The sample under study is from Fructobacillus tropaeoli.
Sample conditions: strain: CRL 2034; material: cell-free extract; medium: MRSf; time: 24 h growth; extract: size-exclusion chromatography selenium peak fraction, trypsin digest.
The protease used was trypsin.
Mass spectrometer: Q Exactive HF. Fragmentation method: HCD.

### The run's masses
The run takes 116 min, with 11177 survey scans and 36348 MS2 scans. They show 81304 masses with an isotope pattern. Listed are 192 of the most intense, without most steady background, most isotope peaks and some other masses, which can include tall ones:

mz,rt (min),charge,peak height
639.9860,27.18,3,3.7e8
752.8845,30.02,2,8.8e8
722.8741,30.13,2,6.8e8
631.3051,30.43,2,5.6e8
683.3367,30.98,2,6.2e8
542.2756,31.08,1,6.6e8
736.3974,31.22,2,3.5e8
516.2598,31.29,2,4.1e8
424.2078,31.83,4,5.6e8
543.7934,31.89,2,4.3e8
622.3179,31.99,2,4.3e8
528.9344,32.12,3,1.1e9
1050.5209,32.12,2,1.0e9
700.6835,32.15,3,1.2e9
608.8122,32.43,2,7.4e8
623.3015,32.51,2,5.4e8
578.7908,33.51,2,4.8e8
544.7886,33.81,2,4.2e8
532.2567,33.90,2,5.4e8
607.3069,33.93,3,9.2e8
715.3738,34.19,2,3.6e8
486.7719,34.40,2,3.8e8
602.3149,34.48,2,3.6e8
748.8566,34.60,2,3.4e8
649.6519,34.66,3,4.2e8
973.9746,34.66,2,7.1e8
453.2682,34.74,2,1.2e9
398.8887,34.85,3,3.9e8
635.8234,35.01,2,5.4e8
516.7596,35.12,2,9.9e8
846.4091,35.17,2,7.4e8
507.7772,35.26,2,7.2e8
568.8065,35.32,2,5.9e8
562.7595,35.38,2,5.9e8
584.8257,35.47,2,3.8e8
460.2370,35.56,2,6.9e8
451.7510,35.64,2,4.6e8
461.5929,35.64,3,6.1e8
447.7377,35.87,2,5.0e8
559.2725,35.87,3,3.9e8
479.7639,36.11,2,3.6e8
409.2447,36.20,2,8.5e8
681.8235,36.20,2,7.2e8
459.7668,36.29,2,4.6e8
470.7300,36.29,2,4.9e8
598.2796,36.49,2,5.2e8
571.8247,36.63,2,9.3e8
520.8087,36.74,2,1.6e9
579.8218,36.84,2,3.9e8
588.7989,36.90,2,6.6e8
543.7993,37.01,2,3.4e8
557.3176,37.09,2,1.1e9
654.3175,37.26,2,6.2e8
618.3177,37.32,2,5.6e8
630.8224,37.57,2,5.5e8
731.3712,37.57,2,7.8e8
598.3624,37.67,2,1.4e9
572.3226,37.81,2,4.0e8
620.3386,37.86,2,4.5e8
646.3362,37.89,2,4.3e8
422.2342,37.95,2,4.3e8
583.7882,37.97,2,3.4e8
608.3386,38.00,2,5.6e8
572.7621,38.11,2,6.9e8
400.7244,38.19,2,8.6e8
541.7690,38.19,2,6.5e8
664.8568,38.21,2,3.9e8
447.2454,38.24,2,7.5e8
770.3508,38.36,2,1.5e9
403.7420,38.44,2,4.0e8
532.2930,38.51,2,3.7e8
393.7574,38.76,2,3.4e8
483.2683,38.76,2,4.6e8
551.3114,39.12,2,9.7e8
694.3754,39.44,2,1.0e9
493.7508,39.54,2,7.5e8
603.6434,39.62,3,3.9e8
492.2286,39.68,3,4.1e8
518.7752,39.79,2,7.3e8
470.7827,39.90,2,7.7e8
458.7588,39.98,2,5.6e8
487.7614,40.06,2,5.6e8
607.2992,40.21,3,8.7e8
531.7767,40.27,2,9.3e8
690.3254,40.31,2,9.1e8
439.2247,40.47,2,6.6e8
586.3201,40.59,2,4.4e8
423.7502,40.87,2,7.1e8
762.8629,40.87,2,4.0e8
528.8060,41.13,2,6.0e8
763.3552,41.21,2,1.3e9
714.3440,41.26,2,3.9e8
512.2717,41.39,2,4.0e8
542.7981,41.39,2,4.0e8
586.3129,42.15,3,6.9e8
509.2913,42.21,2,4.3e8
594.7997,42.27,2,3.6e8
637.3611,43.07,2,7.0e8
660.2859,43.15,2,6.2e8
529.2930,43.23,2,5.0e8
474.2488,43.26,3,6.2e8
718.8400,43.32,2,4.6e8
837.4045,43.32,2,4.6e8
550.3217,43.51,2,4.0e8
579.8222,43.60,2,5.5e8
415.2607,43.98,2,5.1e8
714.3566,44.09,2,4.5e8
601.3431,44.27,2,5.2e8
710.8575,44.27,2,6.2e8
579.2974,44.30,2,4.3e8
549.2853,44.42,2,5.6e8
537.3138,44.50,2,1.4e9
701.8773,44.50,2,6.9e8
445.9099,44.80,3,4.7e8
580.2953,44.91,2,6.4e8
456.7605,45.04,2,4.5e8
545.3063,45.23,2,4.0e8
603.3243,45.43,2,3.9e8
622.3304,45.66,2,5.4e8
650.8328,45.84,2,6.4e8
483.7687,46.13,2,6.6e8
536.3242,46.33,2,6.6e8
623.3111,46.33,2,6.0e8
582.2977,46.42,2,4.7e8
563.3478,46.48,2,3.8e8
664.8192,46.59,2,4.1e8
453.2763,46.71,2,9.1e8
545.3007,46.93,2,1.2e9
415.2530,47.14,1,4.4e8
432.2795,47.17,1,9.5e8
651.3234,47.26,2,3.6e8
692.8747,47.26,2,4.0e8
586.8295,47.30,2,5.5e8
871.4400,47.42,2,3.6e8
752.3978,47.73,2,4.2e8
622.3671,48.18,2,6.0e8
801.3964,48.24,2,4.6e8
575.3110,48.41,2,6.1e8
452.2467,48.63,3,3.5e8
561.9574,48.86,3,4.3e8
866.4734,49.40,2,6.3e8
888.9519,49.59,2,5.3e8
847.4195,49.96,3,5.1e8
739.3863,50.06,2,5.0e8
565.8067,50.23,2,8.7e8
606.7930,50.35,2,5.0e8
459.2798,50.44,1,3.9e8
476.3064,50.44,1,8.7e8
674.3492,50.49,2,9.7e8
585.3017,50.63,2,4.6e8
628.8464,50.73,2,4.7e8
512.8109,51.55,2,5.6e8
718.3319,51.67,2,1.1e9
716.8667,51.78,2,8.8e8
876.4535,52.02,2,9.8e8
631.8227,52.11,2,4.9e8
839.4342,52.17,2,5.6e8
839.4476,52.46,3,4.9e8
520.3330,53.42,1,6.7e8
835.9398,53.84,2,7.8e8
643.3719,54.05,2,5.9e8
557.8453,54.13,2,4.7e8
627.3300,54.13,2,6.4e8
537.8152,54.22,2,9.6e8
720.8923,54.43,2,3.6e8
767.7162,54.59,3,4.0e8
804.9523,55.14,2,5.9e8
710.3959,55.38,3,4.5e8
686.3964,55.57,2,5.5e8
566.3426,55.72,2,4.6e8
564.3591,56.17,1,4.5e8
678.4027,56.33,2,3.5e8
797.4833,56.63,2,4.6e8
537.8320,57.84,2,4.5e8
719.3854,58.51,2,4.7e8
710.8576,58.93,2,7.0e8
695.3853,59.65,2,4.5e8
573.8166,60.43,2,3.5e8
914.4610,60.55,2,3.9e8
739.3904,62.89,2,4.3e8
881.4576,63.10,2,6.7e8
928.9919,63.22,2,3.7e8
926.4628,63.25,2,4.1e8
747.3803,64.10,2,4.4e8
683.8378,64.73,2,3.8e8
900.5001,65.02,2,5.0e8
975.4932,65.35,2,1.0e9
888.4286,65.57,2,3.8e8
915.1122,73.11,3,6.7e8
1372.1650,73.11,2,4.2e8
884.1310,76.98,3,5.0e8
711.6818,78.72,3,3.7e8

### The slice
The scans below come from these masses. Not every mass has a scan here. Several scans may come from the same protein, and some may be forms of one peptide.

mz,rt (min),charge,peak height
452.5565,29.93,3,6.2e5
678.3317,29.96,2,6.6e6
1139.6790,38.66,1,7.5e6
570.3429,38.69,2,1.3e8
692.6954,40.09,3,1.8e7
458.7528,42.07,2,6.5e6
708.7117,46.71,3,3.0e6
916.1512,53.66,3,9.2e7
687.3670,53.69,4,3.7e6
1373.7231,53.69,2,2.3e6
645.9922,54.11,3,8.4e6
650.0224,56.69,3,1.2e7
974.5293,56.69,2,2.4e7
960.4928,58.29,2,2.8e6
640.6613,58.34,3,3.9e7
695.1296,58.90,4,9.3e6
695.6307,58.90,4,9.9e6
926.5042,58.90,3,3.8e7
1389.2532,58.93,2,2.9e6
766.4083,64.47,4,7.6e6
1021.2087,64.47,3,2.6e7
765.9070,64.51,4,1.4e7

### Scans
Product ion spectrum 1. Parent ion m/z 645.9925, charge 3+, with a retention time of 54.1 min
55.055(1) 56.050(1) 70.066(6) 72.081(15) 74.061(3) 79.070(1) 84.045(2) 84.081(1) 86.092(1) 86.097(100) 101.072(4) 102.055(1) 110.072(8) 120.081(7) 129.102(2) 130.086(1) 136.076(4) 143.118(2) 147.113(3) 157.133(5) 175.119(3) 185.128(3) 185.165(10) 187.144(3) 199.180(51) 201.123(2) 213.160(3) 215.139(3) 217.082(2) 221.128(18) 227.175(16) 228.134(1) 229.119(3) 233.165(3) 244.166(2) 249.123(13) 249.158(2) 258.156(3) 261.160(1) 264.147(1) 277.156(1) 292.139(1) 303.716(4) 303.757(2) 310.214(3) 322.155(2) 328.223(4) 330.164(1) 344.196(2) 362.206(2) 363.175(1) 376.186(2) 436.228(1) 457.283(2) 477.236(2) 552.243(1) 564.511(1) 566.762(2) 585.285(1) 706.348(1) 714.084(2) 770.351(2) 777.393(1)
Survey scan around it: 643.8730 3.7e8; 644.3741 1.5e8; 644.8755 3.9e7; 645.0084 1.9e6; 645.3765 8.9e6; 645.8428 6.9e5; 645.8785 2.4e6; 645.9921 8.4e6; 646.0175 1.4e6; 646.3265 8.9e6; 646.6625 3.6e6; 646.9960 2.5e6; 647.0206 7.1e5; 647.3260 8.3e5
Ranking: {"LITFLDTPGHAAFTEM[Oxidation]R": "good"}
Labelled peaks: 70.066 (imm. P) | 74.061 (imm. T) | 84.045 (imm. E-H2O) | 86.097 (imm. L/I) | 102.055 (imm. E) | 110.072 (imm. H) | 120.081 (imm. F) | 175.119 (y1) | 187.144 (internal IT-CO) | 199.180 (a2) | 201.123 (internal LD-CO) | 215.139 (internal IT) | 217.082 (internal DT) | 221.128 (internal TF-CO) | 227.175 (b2) | 229.119 (internal LD) | 233.165 (internal FL-CO) | 249.123 (internal TF) | 258.156 (y2-CH4SO) | 261.160 (internal FL) | 292.139 (internal PGH) | 310.214 (b3-H2O) | 322.155 (y2) | 328.223 (b3) | 330.164 (internal LDT) | 344.196 (internal ITF-H2O) | 362.206 (internal ITF) | 363.175 (internal PGHA) | 376.186 (internal FLD) | 457.283 (b4-H2O) | 477.236 (internal TFLD) | 552.243 (y4) | 566.762 (y10++) | 706.348 (y6-CH4SO) | 770.351 (y6) | 777.393 (y7-CH4SO)

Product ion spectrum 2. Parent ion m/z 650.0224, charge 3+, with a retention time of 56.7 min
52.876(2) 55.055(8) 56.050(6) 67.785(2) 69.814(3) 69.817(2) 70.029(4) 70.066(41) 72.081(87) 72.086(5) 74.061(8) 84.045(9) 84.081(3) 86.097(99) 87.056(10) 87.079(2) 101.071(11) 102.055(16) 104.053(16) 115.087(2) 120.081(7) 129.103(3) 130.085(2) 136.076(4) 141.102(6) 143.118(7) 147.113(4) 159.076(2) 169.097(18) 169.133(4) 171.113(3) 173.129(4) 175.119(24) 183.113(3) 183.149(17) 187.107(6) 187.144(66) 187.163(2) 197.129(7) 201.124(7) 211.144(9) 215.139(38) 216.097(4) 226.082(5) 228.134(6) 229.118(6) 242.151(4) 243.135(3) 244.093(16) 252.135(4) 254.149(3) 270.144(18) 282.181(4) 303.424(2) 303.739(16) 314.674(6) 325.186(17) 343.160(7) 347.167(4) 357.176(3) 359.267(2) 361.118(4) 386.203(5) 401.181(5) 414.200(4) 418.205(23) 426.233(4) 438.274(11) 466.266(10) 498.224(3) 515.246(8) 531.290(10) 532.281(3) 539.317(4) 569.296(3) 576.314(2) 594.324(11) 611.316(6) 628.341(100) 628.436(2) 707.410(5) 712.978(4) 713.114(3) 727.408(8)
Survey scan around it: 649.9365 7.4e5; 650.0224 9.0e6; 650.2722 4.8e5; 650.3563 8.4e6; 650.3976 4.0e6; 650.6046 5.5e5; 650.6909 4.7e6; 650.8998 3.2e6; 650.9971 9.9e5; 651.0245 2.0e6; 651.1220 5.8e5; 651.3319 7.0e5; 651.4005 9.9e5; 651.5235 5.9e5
Ranking: {"PATPVQITGLNEVPLAGDR": "firm"}
Labelled peaks: 70.066 (imm. P) | 72.081 (imm. V) | 74.061 (imm. T) | 84.045 (imm. E-H2O) | 86.097 (imm. L/I) | 87.056 (imm. N) | 101.071 (imm. Q) | 102.055 (imm. E) | 141.102 (a2) | 143.118 (internal GL-CO) | 159.076 (internal TG) | 169.097 (b2) | 169.133 (internal PV-CO) | 171.113 (internal GL) | 175.119 (y1) | 183.149 (internal PL-CO) | 187.144 (internal IT-CO) | 197.129 (internal PV) | 201.124 (internal EV-CO) | 211.144 (internal PL) | 215.139 (internal IT) | 216.097 (internal NE-CO) | 226.082 (internal NE-H2O) | 228.134 (internal VQ) | 229.118 (internal EV) | 242.151 (a3) | 244.093 (internal NE) | 252.135 (b3-H2O) | 270.144 (b3) | 282.181 (internal PLA) | 314.674 (y6++) | 325.186 (internal PVQ) | 343.160 (internal NEV) | 347.167 (y3) | 357.176 (internal LNE) | 386.203 (internal TGLN) | 401.181 (y4-NH3) | 414.200 (internal GLNE) | 418.205 (y4) | 426.233 (internal TPVQ) | 438.274 (a5) | 466.266 (b5) | 531.290 (y5) | 539.317 (internal PVQIT) | 576.314 (b6-H2O) | 594.324 (b6) | 611.316 (y6-NH3) | 628.341 (y6) | 707.410 (b7) | 727.408 (y7)

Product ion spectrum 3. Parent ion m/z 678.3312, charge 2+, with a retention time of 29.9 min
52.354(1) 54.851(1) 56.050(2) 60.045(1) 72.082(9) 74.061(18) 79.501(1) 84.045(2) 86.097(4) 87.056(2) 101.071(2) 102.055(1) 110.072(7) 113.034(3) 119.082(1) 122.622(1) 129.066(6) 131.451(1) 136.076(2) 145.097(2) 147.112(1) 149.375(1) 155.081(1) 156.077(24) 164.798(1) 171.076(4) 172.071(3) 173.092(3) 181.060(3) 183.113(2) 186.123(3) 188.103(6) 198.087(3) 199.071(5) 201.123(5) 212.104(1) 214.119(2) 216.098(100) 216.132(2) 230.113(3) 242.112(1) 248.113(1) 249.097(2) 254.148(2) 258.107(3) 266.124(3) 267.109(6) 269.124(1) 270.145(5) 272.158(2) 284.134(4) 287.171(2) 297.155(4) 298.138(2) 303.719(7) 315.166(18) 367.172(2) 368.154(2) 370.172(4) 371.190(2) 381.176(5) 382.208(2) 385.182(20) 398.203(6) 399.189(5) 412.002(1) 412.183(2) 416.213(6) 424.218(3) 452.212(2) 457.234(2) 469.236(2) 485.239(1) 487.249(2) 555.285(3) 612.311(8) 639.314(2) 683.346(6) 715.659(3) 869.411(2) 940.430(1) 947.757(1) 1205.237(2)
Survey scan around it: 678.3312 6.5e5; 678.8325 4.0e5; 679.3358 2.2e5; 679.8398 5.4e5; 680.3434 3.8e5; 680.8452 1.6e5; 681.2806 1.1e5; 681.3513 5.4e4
Ranking: {"TNVTAGEAGGITQH": "firm"}
Labelled peaks: 72.082 (imm. V) | 74.061 (a1) | 84.045 (imm. E-H2O) | 86.097 (imm. L/I) | 87.056 (imm. N) | 101.071 (imm. Q) | 102.055 (imm. E) | 110.072 (imm. H) | 129.066 (internal AG) | 145.097 (internal TA-CO) | 155.081 (internal TA-H2O) | 156.077 (y1) | 173.092 (internal TA) | 183.113 (internal VT-H2O) | 186.123 (internal NV-CO) | 188.103 (a2) | 198.087 (b2-H2O) | 199.071 (b2-NH3) | 201.123 (internal VT) | 212.104 (internal TQ-H2O) | 214.119 (internal NV) | 216.098 (b2) | 230.113 (internal TQ) | 254.148 (internal VTA-H2O) | 258.107 (internal AGE) | 266.124 (y2-H2O) | 267.109 (y2-NH3) | 272.158 (internal VTA) | 284.134 (y2) | 287.171 (a3) | 297.155 (b3-H2O) | 298.138 (b3-NH3) | 315.166 (b3) | 367.172 (y3-H2O) | 368.154 (y3-NH3) | 385.182 (y3) | 398.203 (b4-H2O) | 399.189 (b4-NH3) | 416.213 (b4) | 469.236 (b5-H2O) | 487.249 (b5) | 555.285 (y5) | 612.311 (y6) | 683.346 (y7) | 869.411 (y9)

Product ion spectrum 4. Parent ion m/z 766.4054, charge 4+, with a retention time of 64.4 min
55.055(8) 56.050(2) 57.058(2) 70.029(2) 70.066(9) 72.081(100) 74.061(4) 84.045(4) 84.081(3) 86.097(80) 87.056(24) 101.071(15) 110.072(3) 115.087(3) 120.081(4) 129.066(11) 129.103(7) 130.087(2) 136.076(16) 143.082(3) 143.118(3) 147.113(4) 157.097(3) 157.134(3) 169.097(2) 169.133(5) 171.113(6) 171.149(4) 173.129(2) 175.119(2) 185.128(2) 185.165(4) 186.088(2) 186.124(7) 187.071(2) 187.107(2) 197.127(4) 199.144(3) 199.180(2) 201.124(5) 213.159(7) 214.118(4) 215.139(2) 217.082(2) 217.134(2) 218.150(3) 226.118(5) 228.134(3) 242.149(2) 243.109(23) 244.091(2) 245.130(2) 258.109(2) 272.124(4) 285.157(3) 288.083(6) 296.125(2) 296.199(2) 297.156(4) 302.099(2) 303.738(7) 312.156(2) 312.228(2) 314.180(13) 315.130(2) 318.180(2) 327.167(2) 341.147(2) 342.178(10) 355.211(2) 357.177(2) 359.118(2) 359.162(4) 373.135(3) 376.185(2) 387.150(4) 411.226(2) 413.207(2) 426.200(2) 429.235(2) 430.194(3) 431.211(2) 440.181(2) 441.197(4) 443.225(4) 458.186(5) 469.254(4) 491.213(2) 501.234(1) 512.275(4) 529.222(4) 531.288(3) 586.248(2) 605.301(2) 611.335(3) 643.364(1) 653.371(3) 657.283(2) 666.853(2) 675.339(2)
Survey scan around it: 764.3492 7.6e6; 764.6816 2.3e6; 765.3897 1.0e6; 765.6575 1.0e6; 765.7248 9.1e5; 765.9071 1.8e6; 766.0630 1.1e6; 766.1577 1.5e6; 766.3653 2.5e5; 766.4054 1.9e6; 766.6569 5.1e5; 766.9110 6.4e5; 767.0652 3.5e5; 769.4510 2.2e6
Ranking: {"GANVTDITVLVVAADDGVQPQTIEAINHAK at M+3": "tentative", "GANVTDITVLVVAADDGVQ[Deamidated]PQTIEAINHAK at M+2": "speculative"}
The 1 Da shift has two readings: isotope or deamidation.
Labelled peaks (best match): 70.066 (imm. P) | 72.081 (imm. V) | 74.061 (y1++) | 84.045 (imm. E-H2O) | 84.081 (imm. K-NH3) | 86.097 (imm. L/I) | 87.056 (imm. N) | 101.071 (a2) | 110.072 (imm. H) | 115.087 (internal AA-CO) | 129.066 (b2) | 129.103 (y1-H2O) | 130.087 (y1-NH3) | 143.082 (internal AA) | 143.118 (internal VA-CO) | 147.113 (y1) | 157.097 (internal GV) | 157.134 (internal AI-CO) | 171.113 (internal VA) | 171.149 (internal VV-CO) | 185.128 (internal AI) | 185.165 (internal VL-CO) | 186.088 (internal AN) | 186.124 (internal NV-CO) | 187.071 (internal AD) | 197.127 (internal IT-H2O) | 199.144 (internal VV) | 201.124 (y2-NH3) | 213.159 (internal VL) | 214.118 (internal NV) | 215.139 (internal IT) | 217.082 (internal TD) | 218.150 (y2) | 226.118 (internal QP) | 228.134 (internal VQ) | 242.149 (internal VAA) | 243.109 (b3) | 258.109 (internal AAD) | 272.124 (internal DGV) | 285.157 (internal ANV) | 288.083 (internal DDG) | 302.099 (internal ADD) | 312.228 (internal VLV) | 314.180 (a4) | 327.167 (internal PQT) | 342.178 (b4) | 355.211 (y3) | 357.177 (internal VAAD) | 359.118 (internal ADDG) | 373.135 (internal AADD) | 387.150 (internal DDGV) | 426.200 (b5-NH3) | 429.235 (internal VTDI) | 430.194 (internal NVTD) | 431.211 (internal TDIT) | 443.225 (b5) | 469.254 (y4) | 611.335 (y11++) | 653.371 (y6) | 666.853 (y12-NH3++)

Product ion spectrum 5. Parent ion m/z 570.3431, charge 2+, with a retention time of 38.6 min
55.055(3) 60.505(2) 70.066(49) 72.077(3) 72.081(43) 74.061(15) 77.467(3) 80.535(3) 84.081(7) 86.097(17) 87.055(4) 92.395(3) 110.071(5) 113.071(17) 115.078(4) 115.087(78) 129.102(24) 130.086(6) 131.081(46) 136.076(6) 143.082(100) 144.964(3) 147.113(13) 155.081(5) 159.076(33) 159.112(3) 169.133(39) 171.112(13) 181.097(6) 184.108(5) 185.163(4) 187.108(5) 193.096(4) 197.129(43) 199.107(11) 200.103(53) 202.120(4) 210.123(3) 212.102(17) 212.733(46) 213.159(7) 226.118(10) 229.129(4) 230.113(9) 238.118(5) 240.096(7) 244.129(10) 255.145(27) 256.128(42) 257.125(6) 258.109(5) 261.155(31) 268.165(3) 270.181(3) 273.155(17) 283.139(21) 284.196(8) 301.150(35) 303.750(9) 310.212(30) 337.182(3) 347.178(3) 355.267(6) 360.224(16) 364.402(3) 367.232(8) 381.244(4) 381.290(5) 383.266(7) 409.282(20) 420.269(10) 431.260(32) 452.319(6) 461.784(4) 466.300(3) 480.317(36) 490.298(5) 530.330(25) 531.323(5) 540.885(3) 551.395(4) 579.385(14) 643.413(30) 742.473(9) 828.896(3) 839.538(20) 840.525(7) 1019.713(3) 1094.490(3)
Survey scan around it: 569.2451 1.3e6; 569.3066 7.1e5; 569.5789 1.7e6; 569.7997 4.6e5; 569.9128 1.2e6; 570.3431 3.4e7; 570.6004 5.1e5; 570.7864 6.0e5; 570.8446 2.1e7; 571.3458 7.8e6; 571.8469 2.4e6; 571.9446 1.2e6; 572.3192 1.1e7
Ranking: {"AAGTPVIVAVNK": "firm"}
Labelled peaks: 70.066 (imm. P) | 72.081 (imm. V) | 74.061 (imm. T) | 84.081 (imm. K-NH3) | 86.097 (imm. L/I) | 87.055 (imm. N) | 115.087 (a2) | 129.102 (y1-H2O) | 130.086 (y1-NH3) | 131.081 (internal GT-CO) | 143.082 (b2) | 147.113 (y1) | 159.076 (internal GT) | 169.133 (internal PV-CO) | 171.112 (internal VA) | 181.097 (internal TP-H2O) | 185.163 (internal VI-CO) | 197.129 (internal PV) | 199.107 (internal TP) | 200.103 (b3) | 212.102 (internal AGT-H2O) | 213.159 (internal VI) | 230.113 (internal AGT) | 238.118 (internal GTP-H2O) | 244.129 (y2-NH3) | 256.128 (internal GTP) | 261.155 (y2) | 270.181 (internal VAV) | 273.155 (a4) | 283.139 (b4-H2O) | 284.196 (internal IVA) | 301.150 (b4) | 310.212 (internal PVI) | 360.224 (y3) | 383.266 (internal VIVA) | 409.282 (internal PVIV) | 420.269 (y8++) | 431.260 (y4) | 461.784 (y9-H2O++) | 480.317 (internal PVIVA) | 490.298 (y10-H2O++) | 530.330 (y5) | 579.385 (internal PVIVAV) | 643.413 (y6) | 839.538 (y8)

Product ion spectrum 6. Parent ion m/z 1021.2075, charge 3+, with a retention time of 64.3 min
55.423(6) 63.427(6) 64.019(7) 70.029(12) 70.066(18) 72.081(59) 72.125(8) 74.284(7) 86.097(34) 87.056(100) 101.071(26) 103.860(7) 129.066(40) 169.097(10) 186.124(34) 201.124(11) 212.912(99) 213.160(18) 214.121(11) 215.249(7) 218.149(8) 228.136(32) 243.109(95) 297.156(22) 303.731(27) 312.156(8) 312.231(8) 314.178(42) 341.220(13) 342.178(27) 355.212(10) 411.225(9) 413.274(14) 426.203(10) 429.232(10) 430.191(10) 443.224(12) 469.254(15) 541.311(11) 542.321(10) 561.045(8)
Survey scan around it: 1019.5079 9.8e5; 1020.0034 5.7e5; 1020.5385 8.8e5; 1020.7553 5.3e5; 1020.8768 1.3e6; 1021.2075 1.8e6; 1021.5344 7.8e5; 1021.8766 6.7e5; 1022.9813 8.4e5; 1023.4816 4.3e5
Ranking: {"GANVTDITVLVVAADDGVQPQTIEAINHAK at M+2": "tentative"}
Labelled peaks: 70.066 (imm. P) | 72.081 (imm. V) | 86.097 (imm. L/I) | 87.056 (imm. N) | 101.071 (a2) | 129.066 (b2) | 201.124 (y2-NH3) | 218.149 (y2) | 243.109 (b3) | 312.231 (internal VLV) | 341.220 (internal VVAA) | 342.178 (b4) | 355.212 (y3) | 413.274 (internal TVLV) | 426.203 (b5-NH3) | 429.232 (internal VTDI) | 430.191 (internal NVTD) | 443.224 (b5) | 469.254 (y4)

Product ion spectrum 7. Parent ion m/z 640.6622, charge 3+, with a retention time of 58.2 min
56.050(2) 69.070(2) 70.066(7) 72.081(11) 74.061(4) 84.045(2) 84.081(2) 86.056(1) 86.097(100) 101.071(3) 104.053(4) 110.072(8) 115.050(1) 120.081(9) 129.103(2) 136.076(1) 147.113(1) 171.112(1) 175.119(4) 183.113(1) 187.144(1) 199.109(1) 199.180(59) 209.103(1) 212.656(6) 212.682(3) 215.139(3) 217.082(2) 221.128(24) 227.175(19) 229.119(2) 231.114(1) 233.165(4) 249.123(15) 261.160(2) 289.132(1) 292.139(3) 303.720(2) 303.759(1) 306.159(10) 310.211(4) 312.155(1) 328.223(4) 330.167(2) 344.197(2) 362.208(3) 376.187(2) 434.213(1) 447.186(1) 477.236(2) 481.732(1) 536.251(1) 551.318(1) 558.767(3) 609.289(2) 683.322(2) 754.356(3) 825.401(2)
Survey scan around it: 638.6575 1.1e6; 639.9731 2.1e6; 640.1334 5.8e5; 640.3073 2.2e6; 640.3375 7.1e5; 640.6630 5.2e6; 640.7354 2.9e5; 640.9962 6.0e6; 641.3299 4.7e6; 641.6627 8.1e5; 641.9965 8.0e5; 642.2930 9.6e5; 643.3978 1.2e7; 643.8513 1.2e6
Against scan 1, the neutral mass is about 15.99 Da lighter. Shared peaks include that scan's b2, b3 and y1. Shifted by that mass, divided by the ion's charge: scan 1's y2 to 306.159, y4 to 536.251, y6 to 754.356, y10++ to 558.767.
Ranking: {"LITFLDTPGHAAFTEMR": "firm"}
Labelled peaks: 70.066 (imm. P) | 74.061 (imm. T) | 84.045 (imm. E-H2O) | 86.097 (imm. L/I) | 104.053 (imm. M) | 110.072 (imm. H) | 120.081 (imm. F) | 171.112 (internal TP-CO) | 175.119 (y1) | 187.144 (internal IT-CO) | 199.109 (internal TP) | 199.180 (a2) | 209.103 (internal HA) | 215.139 (internal IT) | 217.082 (internal DT) | 221.128 (internal TF-CO) | 227.175 (b2) | 229.119 (internal LD) | 231.114 (internal TF-H2O) | 233.165 (internal FL-CO) | 249.123 (internal TF) | 261.160 (internal FL) | 289.132 (y2-NH3) | 292.139 (internal PGH) | 306.159 (y2) | 310.211 (b3-H2O) | 312.155 (internal LDT-H2O) | 328.223 (b3) | 330.167 (internal LDT) | 344.197 (internal ITF-H2O) | 362.208 (internal ITF) | 376.187 (internal FLD) | 434.213 (internal PGHAA) | 477.236 (internal TFLD) | 481.732 (y8++) | 536.251 (y4) | 558.767 (y10++) | 609.289 (y11++) | 683.322 (y5) | 754.356 (y6) | 825.401 (y7)

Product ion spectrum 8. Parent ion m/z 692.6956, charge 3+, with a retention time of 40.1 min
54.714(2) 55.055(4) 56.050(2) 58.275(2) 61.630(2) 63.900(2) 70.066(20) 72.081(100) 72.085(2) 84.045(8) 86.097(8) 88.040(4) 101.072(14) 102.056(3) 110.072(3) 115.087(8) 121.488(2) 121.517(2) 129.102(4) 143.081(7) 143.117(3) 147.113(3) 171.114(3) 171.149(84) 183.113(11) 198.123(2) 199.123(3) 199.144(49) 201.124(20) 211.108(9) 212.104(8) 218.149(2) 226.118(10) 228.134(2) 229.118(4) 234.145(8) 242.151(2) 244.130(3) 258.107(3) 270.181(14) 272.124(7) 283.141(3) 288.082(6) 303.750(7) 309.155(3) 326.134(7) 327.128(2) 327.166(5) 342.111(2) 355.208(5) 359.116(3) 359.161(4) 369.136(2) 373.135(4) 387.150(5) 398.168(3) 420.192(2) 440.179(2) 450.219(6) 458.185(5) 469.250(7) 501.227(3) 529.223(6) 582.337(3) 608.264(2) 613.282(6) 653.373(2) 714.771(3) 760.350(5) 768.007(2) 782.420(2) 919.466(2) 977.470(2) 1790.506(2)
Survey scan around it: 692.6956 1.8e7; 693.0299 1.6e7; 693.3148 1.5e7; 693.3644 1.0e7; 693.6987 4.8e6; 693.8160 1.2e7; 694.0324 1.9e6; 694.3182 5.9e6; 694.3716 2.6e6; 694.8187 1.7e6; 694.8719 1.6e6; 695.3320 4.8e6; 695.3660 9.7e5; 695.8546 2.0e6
Ranking: {"VVAADDGVQPQTIEAINHAK": "good"}
Labelled peaks: 70.066 (imm. P) | 72.081 (imm. V) | 84.045 (imm. E-H2O) | 86.097 (imm. L/I) | 88.040 (imm. D) | 101.072 (imm. Q) | 102.056 (imm. E) | 110.072 (imm. H) | 115.087 (internal AA-CO) | 129.102 (y1-H2O) | 143.081 (internal AA) | 143.117 (internal VA-CO) | 147.113 (y1) | 171.114 (internal VA) | 171.149 (a2) | 198.123 (internal QP-CO) | 199.144 (b2) | 201.124 (y2-NH3) | 218.149 (y2) | 226.118 (internal QP) | 228.134 (internal VQ) | 242.151 (internal VAA) | 258.107 (internal AAD) | 270.181 (b3) | 272.124 (internal DGV) | 288.082 (internal DDG) | 309.155 (internal PQT-H2O) | 327.166 (internal PQT) | 355.208 (y3) | 373.135 (internal AADD) | 387.150 (internal DDGV) | 469.250 (y4) | 582.337 (y5) | 653.373 (y6) | 782.420 (y7)

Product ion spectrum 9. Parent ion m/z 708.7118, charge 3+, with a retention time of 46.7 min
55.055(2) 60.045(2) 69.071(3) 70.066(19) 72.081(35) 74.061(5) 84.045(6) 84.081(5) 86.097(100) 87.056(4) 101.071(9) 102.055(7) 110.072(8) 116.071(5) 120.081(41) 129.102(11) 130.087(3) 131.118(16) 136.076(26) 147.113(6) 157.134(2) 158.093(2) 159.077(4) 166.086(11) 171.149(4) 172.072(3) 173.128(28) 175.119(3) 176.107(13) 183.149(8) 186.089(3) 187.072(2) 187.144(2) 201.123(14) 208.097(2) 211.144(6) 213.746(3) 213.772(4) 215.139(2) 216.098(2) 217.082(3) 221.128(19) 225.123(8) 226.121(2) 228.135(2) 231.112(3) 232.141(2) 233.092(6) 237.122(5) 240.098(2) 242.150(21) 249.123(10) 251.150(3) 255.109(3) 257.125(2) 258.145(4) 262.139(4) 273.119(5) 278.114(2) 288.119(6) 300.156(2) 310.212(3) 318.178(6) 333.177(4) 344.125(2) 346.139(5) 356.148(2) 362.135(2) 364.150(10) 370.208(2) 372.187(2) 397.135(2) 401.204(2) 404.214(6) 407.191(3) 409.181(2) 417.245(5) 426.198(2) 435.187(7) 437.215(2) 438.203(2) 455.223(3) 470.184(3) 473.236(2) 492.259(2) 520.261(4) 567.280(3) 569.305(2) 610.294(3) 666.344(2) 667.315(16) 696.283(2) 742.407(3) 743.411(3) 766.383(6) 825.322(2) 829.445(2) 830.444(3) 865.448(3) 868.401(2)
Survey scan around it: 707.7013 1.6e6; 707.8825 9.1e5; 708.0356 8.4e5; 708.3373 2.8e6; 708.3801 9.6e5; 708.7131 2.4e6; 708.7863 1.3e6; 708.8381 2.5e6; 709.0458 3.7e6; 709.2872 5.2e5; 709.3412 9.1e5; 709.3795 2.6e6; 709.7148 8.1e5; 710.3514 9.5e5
Ranking: {"IQQGTLHVGDPIVVGNTYGR": "fair"}
Labelled peaks: 70.066 (imm. P) | 72.081 (imm. V) | 74.061 (imm. T) | 84.045 (imm. Q-NH3) | 86.097 (imm. L/I) | 87.056 (imm. N) | 101.071 (imm. Q) | 110.072 (imm. H) | 136.076 (imm. Y) | 158.093 (y1-NH3) | 175.119 (y1) | 225.123 (b2-NH3) | 232.141 (y2) | 242.150 (b2) | 255.109 (internal GNT-H2O) | 273.119 (internal GNT) | 310.212 (internal PIV) | 370.208 (b3) | 372.187 (internal VGNT) | 409.181 (internal HVGD) | 610.294 (y5) | 667.315 (y6) | 766.383 (y7) | 865.448 (y8)

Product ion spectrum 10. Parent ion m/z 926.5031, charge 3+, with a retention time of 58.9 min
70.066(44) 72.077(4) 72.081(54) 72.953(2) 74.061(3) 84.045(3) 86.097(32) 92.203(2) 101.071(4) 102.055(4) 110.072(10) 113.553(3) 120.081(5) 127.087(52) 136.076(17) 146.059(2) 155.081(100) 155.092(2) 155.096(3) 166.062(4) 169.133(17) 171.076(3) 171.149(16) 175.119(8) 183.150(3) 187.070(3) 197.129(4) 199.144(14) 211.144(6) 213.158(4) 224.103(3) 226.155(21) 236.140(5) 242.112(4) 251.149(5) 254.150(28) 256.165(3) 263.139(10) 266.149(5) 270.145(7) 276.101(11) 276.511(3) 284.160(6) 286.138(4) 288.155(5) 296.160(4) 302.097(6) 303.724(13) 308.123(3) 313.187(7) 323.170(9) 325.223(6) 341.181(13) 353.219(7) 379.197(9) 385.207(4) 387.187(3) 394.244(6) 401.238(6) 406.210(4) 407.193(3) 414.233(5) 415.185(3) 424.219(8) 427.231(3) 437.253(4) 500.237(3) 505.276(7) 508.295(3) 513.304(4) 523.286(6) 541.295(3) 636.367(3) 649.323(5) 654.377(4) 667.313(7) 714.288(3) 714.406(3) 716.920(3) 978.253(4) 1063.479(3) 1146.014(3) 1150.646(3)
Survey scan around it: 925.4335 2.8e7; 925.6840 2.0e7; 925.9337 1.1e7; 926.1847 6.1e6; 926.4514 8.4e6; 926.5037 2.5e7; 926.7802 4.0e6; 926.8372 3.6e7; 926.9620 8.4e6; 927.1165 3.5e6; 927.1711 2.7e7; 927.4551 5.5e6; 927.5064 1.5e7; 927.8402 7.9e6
Ranking: {"GPVSTVLIQQGTLHVGDPIVVGNTYGR": "good"}
Labelled peaks: 70.066 (imm. P) | 72.081 (imm. V) | 74.061 (imm. T) | 84.045 (imm. Q-NH3) | 86.097 (imm. L/I) | 101.071 (imm. Q) | 110.072 (imm. H) | 127.087 (a2) | 136.076 (imm. Y) | 155.081 (b2) | 169.133 (internal PV-CO) | 171.149 (internal VV-CO) | 175.119 (y1) | 183.150 (internal PI-CO) | 197.129 (internal PV) | 199.144 (internal VV) | 211.144 (internal PI) | 213.158 (internal VL) | 226.155 (a3) | 236.140 (b3-H2O) | 251.149 (internal LH) | 254.150 (b3) | 256.165 (internal VVG) | 266.149 (internal PVS-H2O) | 270.145 (internal VST-H2O) | 284.160 (internal PVS) | 288.155 (internal VST) | 313.187 (a4) | 323.170 (b4-H2O) | 341.181 (b4) | 385.207 (internal PVST) | 401.238 (internal STVL) | 424.219 (b5-H2O) | 427.231 (internal IQQG) | 513.304 (a6) | 523.286 (b6-H2O) | 541.295 (b6) | 636.367 (b7-H2O) | 654.377 (b7) | 667.313 (y6)

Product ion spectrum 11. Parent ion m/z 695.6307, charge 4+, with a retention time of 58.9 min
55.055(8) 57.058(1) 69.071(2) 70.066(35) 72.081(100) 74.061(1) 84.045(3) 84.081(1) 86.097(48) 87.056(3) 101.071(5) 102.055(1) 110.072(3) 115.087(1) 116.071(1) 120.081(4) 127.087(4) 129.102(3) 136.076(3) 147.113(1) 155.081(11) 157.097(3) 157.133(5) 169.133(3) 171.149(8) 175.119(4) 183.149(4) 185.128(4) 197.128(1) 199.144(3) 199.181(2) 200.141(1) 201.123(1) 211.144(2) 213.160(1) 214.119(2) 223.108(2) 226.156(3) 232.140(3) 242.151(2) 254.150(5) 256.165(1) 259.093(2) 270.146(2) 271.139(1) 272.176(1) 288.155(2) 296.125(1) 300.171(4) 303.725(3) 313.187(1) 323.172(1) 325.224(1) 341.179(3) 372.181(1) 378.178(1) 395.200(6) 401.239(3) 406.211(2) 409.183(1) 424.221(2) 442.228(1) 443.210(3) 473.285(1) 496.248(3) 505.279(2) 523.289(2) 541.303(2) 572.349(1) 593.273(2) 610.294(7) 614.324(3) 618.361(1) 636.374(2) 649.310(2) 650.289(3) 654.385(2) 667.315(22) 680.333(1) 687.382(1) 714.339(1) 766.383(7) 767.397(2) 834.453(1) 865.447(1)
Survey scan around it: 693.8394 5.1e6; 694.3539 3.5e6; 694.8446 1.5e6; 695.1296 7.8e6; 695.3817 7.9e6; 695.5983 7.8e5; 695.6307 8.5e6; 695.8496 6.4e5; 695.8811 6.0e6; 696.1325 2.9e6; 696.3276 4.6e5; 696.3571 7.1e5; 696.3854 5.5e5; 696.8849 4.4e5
Ranking: {"GPVSTVLIQQGTLHVGDPIVVGNTYGR at M+2": "firm"}
Labelled peaks: 70.066 (imm. P) | 72.081 (imm. V) | 74.061 (imm. T) | 84.045 (imm. Q-NH3) | 86.097 (imm. L/I) | 87.056 (imm. N) | 101.071 (imm. Q) | 110.072 (imm. H) | 127.087 (a2) | 129.102 (internal VG-CO) | 136.076 (imm. Y) | 155.081 (b2) | 157.097 (internal VG) | 169.133 (internal PV-CO) | 171.149 (internal VV-CO) | 175.119 (y1) | 183.149 (internal PI-CO) | 197.128 (internal PV) | 199.144 (internal VV) | 201.123 (internal TV) | 211.144 (internal PI) | 213.160 (internal VL) | 226.156 (a3) | 232.140 (y2) | 242.151 (internal IQ) | 254.150 (b3) | 256.165 (internal VVG) | 270.146 (internal VST-H2O) | 271.139 (internal VGN) | 288.155 (internal VST) | 313.187 (a4) | 323.172 (b4-H2O) | 341.179 (b4) | 378.178 (y3-NH3) | 395.200 (y3) | 401.239 (internal STVL) | 409.183 (internal HVGD) | 424.221 (b5-H2O) | 442.228 (b5) | 496.248 (y4) | 523.289 (b6-H2O) | 541.303 (b6) | 593.273 (y5-NH3) | 610.294 (y5) | 636.374 (b7-H2O) | 649.310 (y6-H2O) | 650.289 (y6-NH3) | 654.385 (b7) | 667.315 (y6) | 766.383 (y7) | 865.447 (y8)

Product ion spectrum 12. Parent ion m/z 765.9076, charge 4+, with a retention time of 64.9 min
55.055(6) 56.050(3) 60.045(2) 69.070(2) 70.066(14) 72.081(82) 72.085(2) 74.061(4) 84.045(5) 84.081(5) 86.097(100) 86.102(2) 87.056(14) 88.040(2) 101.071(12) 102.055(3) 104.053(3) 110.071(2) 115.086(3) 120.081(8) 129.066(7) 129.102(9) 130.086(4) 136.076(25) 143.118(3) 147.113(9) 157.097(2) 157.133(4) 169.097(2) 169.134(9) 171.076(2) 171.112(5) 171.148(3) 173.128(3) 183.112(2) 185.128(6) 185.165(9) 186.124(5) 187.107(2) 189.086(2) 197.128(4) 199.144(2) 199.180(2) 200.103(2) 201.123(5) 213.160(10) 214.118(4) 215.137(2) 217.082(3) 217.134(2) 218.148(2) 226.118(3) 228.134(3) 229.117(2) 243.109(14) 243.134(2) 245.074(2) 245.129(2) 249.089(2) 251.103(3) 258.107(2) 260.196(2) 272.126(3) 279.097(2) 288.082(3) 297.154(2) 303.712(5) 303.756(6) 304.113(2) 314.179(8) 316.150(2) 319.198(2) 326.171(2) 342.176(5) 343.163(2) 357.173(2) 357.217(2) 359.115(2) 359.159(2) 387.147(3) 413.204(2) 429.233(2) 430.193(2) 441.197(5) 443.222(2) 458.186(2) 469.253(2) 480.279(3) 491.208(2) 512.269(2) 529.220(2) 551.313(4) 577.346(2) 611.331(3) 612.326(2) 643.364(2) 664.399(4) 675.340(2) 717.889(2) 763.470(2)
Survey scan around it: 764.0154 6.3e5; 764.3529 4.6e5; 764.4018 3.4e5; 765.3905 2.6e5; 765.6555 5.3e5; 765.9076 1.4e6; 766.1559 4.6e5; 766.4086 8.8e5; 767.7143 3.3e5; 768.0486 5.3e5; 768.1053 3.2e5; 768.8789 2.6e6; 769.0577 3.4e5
Ranking: no confident match

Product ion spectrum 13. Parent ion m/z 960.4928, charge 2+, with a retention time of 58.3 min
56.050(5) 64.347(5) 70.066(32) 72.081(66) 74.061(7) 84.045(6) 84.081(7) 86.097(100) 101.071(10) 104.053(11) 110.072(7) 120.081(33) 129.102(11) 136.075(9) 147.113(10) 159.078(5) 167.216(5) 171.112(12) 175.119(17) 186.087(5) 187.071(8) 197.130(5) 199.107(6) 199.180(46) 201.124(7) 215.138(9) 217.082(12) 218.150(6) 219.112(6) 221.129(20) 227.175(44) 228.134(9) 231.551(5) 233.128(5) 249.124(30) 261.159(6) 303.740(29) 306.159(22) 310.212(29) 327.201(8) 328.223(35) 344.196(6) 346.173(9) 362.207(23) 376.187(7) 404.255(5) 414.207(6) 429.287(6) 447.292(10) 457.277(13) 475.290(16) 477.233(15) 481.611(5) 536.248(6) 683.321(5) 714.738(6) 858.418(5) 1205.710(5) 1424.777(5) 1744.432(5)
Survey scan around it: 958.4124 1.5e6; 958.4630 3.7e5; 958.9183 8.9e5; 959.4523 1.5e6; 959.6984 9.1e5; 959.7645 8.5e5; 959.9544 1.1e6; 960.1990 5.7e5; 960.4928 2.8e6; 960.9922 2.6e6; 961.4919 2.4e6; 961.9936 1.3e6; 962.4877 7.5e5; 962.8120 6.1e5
Same neutral mass as scan 7, at another charge and at about the same time. Shared peaks include that scan's b2, b3, y1, y2, y4 and y5.
Ranking: {"LITFLDTPGHAAFTEMR": "good"}
Labelled peaks: 70.066 (imm. P) | 74.061 (imm. T) | 84.045 (imm. E-H2O) | 86.097 (imm. L/I) | 104.053 (imm. M) | 110.072 (imm. H) | 120.081 (imm. F) | 171.112 (internal TP-CO) | 175.119 (y1) | 197.130 (internal IT-H2O) | 199.107 (internal TP) | 199.180 (a2) | 215.138 (internal IT) | 217.082 (internal DT) | 219.112 (internal AF) | 221.129 (internal TF-CO) | 227.175 (b2) | 249.124 (internal TF) | 261.159 (internal FL) | 306.159 (y2) | 310.212 (b3-H2O) | 328.223 (b3) | 344.196 (internal ITF-H2O) | 362.207 (internal ITF) | 376.187 (internal FLD) | 457.277 (b4-H2O) | 475.290 (b4) | 477.233 (internal TFLD) | 536.248 (y4) | 683.321 (y5)

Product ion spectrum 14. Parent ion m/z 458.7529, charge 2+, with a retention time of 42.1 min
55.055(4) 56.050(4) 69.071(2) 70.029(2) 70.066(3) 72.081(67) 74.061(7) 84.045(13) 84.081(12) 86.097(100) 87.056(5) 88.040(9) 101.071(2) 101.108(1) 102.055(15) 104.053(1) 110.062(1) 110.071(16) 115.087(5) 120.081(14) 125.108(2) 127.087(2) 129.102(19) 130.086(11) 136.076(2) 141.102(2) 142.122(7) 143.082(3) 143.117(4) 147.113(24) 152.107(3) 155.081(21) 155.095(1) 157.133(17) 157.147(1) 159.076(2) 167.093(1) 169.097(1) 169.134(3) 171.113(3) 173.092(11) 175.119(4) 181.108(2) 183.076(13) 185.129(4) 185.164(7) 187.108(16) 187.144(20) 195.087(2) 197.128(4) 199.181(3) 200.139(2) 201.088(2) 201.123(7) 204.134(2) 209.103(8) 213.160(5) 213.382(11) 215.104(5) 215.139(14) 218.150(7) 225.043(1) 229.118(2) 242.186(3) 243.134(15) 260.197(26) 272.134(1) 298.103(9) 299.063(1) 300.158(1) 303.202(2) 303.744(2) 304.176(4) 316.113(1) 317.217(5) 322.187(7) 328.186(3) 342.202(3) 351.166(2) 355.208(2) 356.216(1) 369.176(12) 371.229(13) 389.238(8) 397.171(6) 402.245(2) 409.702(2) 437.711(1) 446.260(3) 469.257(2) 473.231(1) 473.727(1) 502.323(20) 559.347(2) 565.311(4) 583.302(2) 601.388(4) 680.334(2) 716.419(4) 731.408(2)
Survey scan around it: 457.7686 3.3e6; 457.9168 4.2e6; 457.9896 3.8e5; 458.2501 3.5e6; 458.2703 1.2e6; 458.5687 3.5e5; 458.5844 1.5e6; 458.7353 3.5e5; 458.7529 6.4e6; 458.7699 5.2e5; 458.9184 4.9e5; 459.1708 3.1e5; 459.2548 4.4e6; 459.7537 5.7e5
Ranking: {"EADVLELK": "firm"}
Labelled peaks: 72.081 (imm. V) | 84.045 (imm. E-H2O) | 84.081 (imm. K-NH3) | 86.097 (imm. L/I) | 88.040 (imm. D) | 101.108 (imm. K) | 102.055 (a1) | 129.102 (y1-H2O) | 130.086 (y1-NH3) | 147.113 (y1) | 173.092 (a2) | 183.076 (b2-H2O) | 185.164 (internal VL-CO) | 187.108 (internal DV-CO) | 201.088 (b2) | 213.160 (internal VL) | 215.104 (internal DV) | 215.139 (internal LE-CO) | 242.186 (y2-H2O) | 243.134 (internal LE) | 260.197 (y2) | 298.103 (b3-H2O) | 316.113 (b3) | 328.186 (internal DVL) | 342.202 (internal VLE) | 356.216 (internal LEL) | 371.229 (y3-H2O) | 389.238 (y3) | 397.171 (b4-H2O) | 502.323 (y4) | 601.388 (y5) | 716.419 (y6)

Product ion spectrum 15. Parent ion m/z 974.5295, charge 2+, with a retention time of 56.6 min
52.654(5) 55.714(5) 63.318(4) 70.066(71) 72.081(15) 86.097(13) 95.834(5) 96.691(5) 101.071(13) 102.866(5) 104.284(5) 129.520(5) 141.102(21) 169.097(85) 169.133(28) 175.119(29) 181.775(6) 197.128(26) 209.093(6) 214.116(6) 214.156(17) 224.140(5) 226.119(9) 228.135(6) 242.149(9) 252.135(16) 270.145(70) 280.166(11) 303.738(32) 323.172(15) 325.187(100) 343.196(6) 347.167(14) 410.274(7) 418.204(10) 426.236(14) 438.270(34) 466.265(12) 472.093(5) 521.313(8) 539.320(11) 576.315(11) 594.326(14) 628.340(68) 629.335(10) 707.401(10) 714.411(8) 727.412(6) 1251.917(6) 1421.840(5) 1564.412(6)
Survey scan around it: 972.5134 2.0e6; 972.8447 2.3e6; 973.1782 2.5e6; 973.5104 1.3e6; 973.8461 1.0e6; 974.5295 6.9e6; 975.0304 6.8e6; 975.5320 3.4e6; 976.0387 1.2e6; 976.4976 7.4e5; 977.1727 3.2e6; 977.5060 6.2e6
Same neutral mass as scan 2, at another charge and at about the same time. The peaks in common include that scan's b3, b5, b6, y1, y3, y4, y6 and y7.
Ranking: {"PATPVQITGLNEVPLAGDR": "firm"}
Labelled peaks: 70.066 (imm. P) | 72.081 (imm. V) | 86.097 (imm. L/I) | 101.071 (imm. Q) | 141.102 (a2) | 169.097 (b2) | 169.133 (internal PV-CO) | 175.119 (y1) | 197.128 (internal PV) | 228.135 (internal VQ) | 242.149 (a3) | 252.135 (b3-H2O) | 270.145 (b3) | 325.187 (internal PVQ) | 343.196 (internal QIT) | 347.167 (y3) | 418.204 (y4) | 426.236 (internal TPVQ) | 438.270 (a5) | 466.265 (b5) | 539.320 (internal PVQIT) | 576.315 (b6-H2O) | 594.326 (b6) | 628.340 (y6) | 727.412 (y7)

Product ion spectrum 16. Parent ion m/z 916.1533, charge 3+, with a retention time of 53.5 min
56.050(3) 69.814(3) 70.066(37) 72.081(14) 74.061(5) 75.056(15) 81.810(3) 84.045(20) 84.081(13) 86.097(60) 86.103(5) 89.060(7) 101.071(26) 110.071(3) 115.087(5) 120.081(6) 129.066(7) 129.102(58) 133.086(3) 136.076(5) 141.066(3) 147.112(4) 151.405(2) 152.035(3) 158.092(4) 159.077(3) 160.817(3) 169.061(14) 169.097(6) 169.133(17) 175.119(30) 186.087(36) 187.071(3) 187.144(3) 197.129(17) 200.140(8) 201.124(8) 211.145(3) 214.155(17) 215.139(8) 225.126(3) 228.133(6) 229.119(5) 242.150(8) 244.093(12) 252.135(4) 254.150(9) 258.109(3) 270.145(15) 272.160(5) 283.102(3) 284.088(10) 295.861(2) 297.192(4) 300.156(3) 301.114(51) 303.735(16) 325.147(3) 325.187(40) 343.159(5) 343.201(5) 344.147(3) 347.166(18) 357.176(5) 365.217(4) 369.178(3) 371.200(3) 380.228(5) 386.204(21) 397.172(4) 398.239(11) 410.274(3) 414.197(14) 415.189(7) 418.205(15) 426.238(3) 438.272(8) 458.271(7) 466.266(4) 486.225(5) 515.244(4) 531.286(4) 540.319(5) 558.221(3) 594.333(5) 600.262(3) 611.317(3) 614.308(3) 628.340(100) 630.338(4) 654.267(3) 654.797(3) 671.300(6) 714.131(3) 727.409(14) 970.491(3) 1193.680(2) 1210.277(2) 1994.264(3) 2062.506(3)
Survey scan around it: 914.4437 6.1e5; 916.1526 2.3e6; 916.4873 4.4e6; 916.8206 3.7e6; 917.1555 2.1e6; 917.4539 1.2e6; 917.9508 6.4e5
Relative to scan 2, the neutral mass is about 798.39 Da heavier. The peaks in common include scan 2's y1, y3, y4, y5, y6 and y7.
Ranking: {"GQDIDAAKPATPVQITGLNEVPLAGDR": "good"}
Labelled peaks: 70.066 (imm. P) | 72.081 (imm. V) | 74.061 (imm. T) | 84.045 (imm. E-H2O) | 84.081 (imm. K-NH3) | 86.097 (imm. L/I) | 101.071 (imm. Q) | 129.066 (internal AG) | 141.066 (internal TG-H2O) | 158.092 (a2) | 159.077 (internal TG) | 169.061 (b2-NH3) | 169.097 (internal PA) | 169.133 (internal PV-CO) | 175.119 (y1) | 186.087 (b2) | 187.071 (internal DA) | 187.144 (internal IT-CO) | 197.129 (internal PV) | 200.140 (internal AK) | 201.124 (internal DI-CO) | 211.145 (internal PL) | 214.155 (internal QI-CO) | 215.139 (internal IT) | 228.133 (internal VQ) | 229.119 (internal DI) | 242.150 (internal QI) | 244.093 (internal QD) | 252.135 (internal PAT-H2O) | 254.150 (internal ITG-H2O) | 258.109 (internal DAA) | 270.145 (internal PAT) | 272.160 (internal ITG) | 283.102 (b3-H2O) | 284.088 (b3-NH3) | 297.192 (internal AKP) | 300.156 (internal IDA) | 301.114 (b3) | 325.187 (internal PVQ) | 343.159 (internal NEV) | 344.147 (internal DID) | 347.166 (y3) | 357.176 (internal QDI) | 386.204 (a4) | 397.172 (b4-NH3) | 398.239 (internal KPAT) | 414.197 (b4) | 418.205 (y4) | 426.238 (internal TPVQ) | 438.272 (internal PVQI) | 466.266 (internal PATPV) | 531.286 (y5) | 600.262 (b6) | 611.317 (y6-NH3) | 628.340 (y6) | 654.267 (b7-NH3) | 671.300 (b7) | 727.409 (y7) | 970.491 (y9)

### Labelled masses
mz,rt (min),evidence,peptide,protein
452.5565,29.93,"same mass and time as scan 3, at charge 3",TNVTAGEAGGITQH,infB
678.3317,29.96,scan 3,TNVTAGEAGGITQH,infB
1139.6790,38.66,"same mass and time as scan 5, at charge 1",AAGTPVIVAVNK,infB
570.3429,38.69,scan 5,AAGTPVIVAVNK,infB
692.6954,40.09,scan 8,VVAADDGVQPQTIEAINHAK,infB
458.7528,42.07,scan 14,EADVLELK,infB
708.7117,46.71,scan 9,IQQGTLHVGDPIVVGNTYGR (uncertain),"infB, if the peptide is right"
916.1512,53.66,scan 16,GQDIDAAKPATPVQITGLNEVPLAGDR,infB
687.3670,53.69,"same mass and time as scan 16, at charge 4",GQDIDAAKPATPVQITGLNEVPLAGDR,infB
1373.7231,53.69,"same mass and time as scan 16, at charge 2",GQDIDAAKPATPVQITGLNEVPLAGDR,infB
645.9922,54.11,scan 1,LITFLDTPGHAAFTEM[Oxidation]R,infB
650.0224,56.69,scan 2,PATPVQITGLNEVPLAGDR,infB
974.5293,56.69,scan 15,PATPVQITGLNEVPLAGDR,infB
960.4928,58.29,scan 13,LITFLDTPGHAAFTEMR,infB
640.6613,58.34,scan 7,LITFLDTPGHAAFTEMR,infB
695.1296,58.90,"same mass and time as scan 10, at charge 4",GPVSTVLIQQGTLHVGDPIVVGNTYGR,infB
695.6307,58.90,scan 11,GPVSTVLIQQGTLHVGDPIVVGNTYGR at M+2,infB
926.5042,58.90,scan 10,GPVSTVLIQQGTLHVGDPIVVGNTYGR,infB
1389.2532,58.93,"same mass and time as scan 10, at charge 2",GPVSTVLIQQGTLHVGDPIVVGNTYGR,infB
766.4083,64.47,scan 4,GANVTDITVLVVAADDGVQPQTIEAINHAK at M+3 (uncertain),"infB, if the peptide is right"
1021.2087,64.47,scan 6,GANVTDITVLVVAADDGVQPQTIEAINHAK at M+2 (uncertain),"infB, if the peptide is right"
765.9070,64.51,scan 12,unknown,-

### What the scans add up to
- Scans 1, 2, 3, 5, 7, 8, 10, 11, 13, 14, 15 and 16: 8 peptides of Translation initiation factor IF-2 (infB, A0ABM9MM95). These scans cover residues 347-360, 372-388, 401-432, 484-491, 512-538 and 547-573 of its 821 residues. Scans 4, 6 and 9 may belong here too.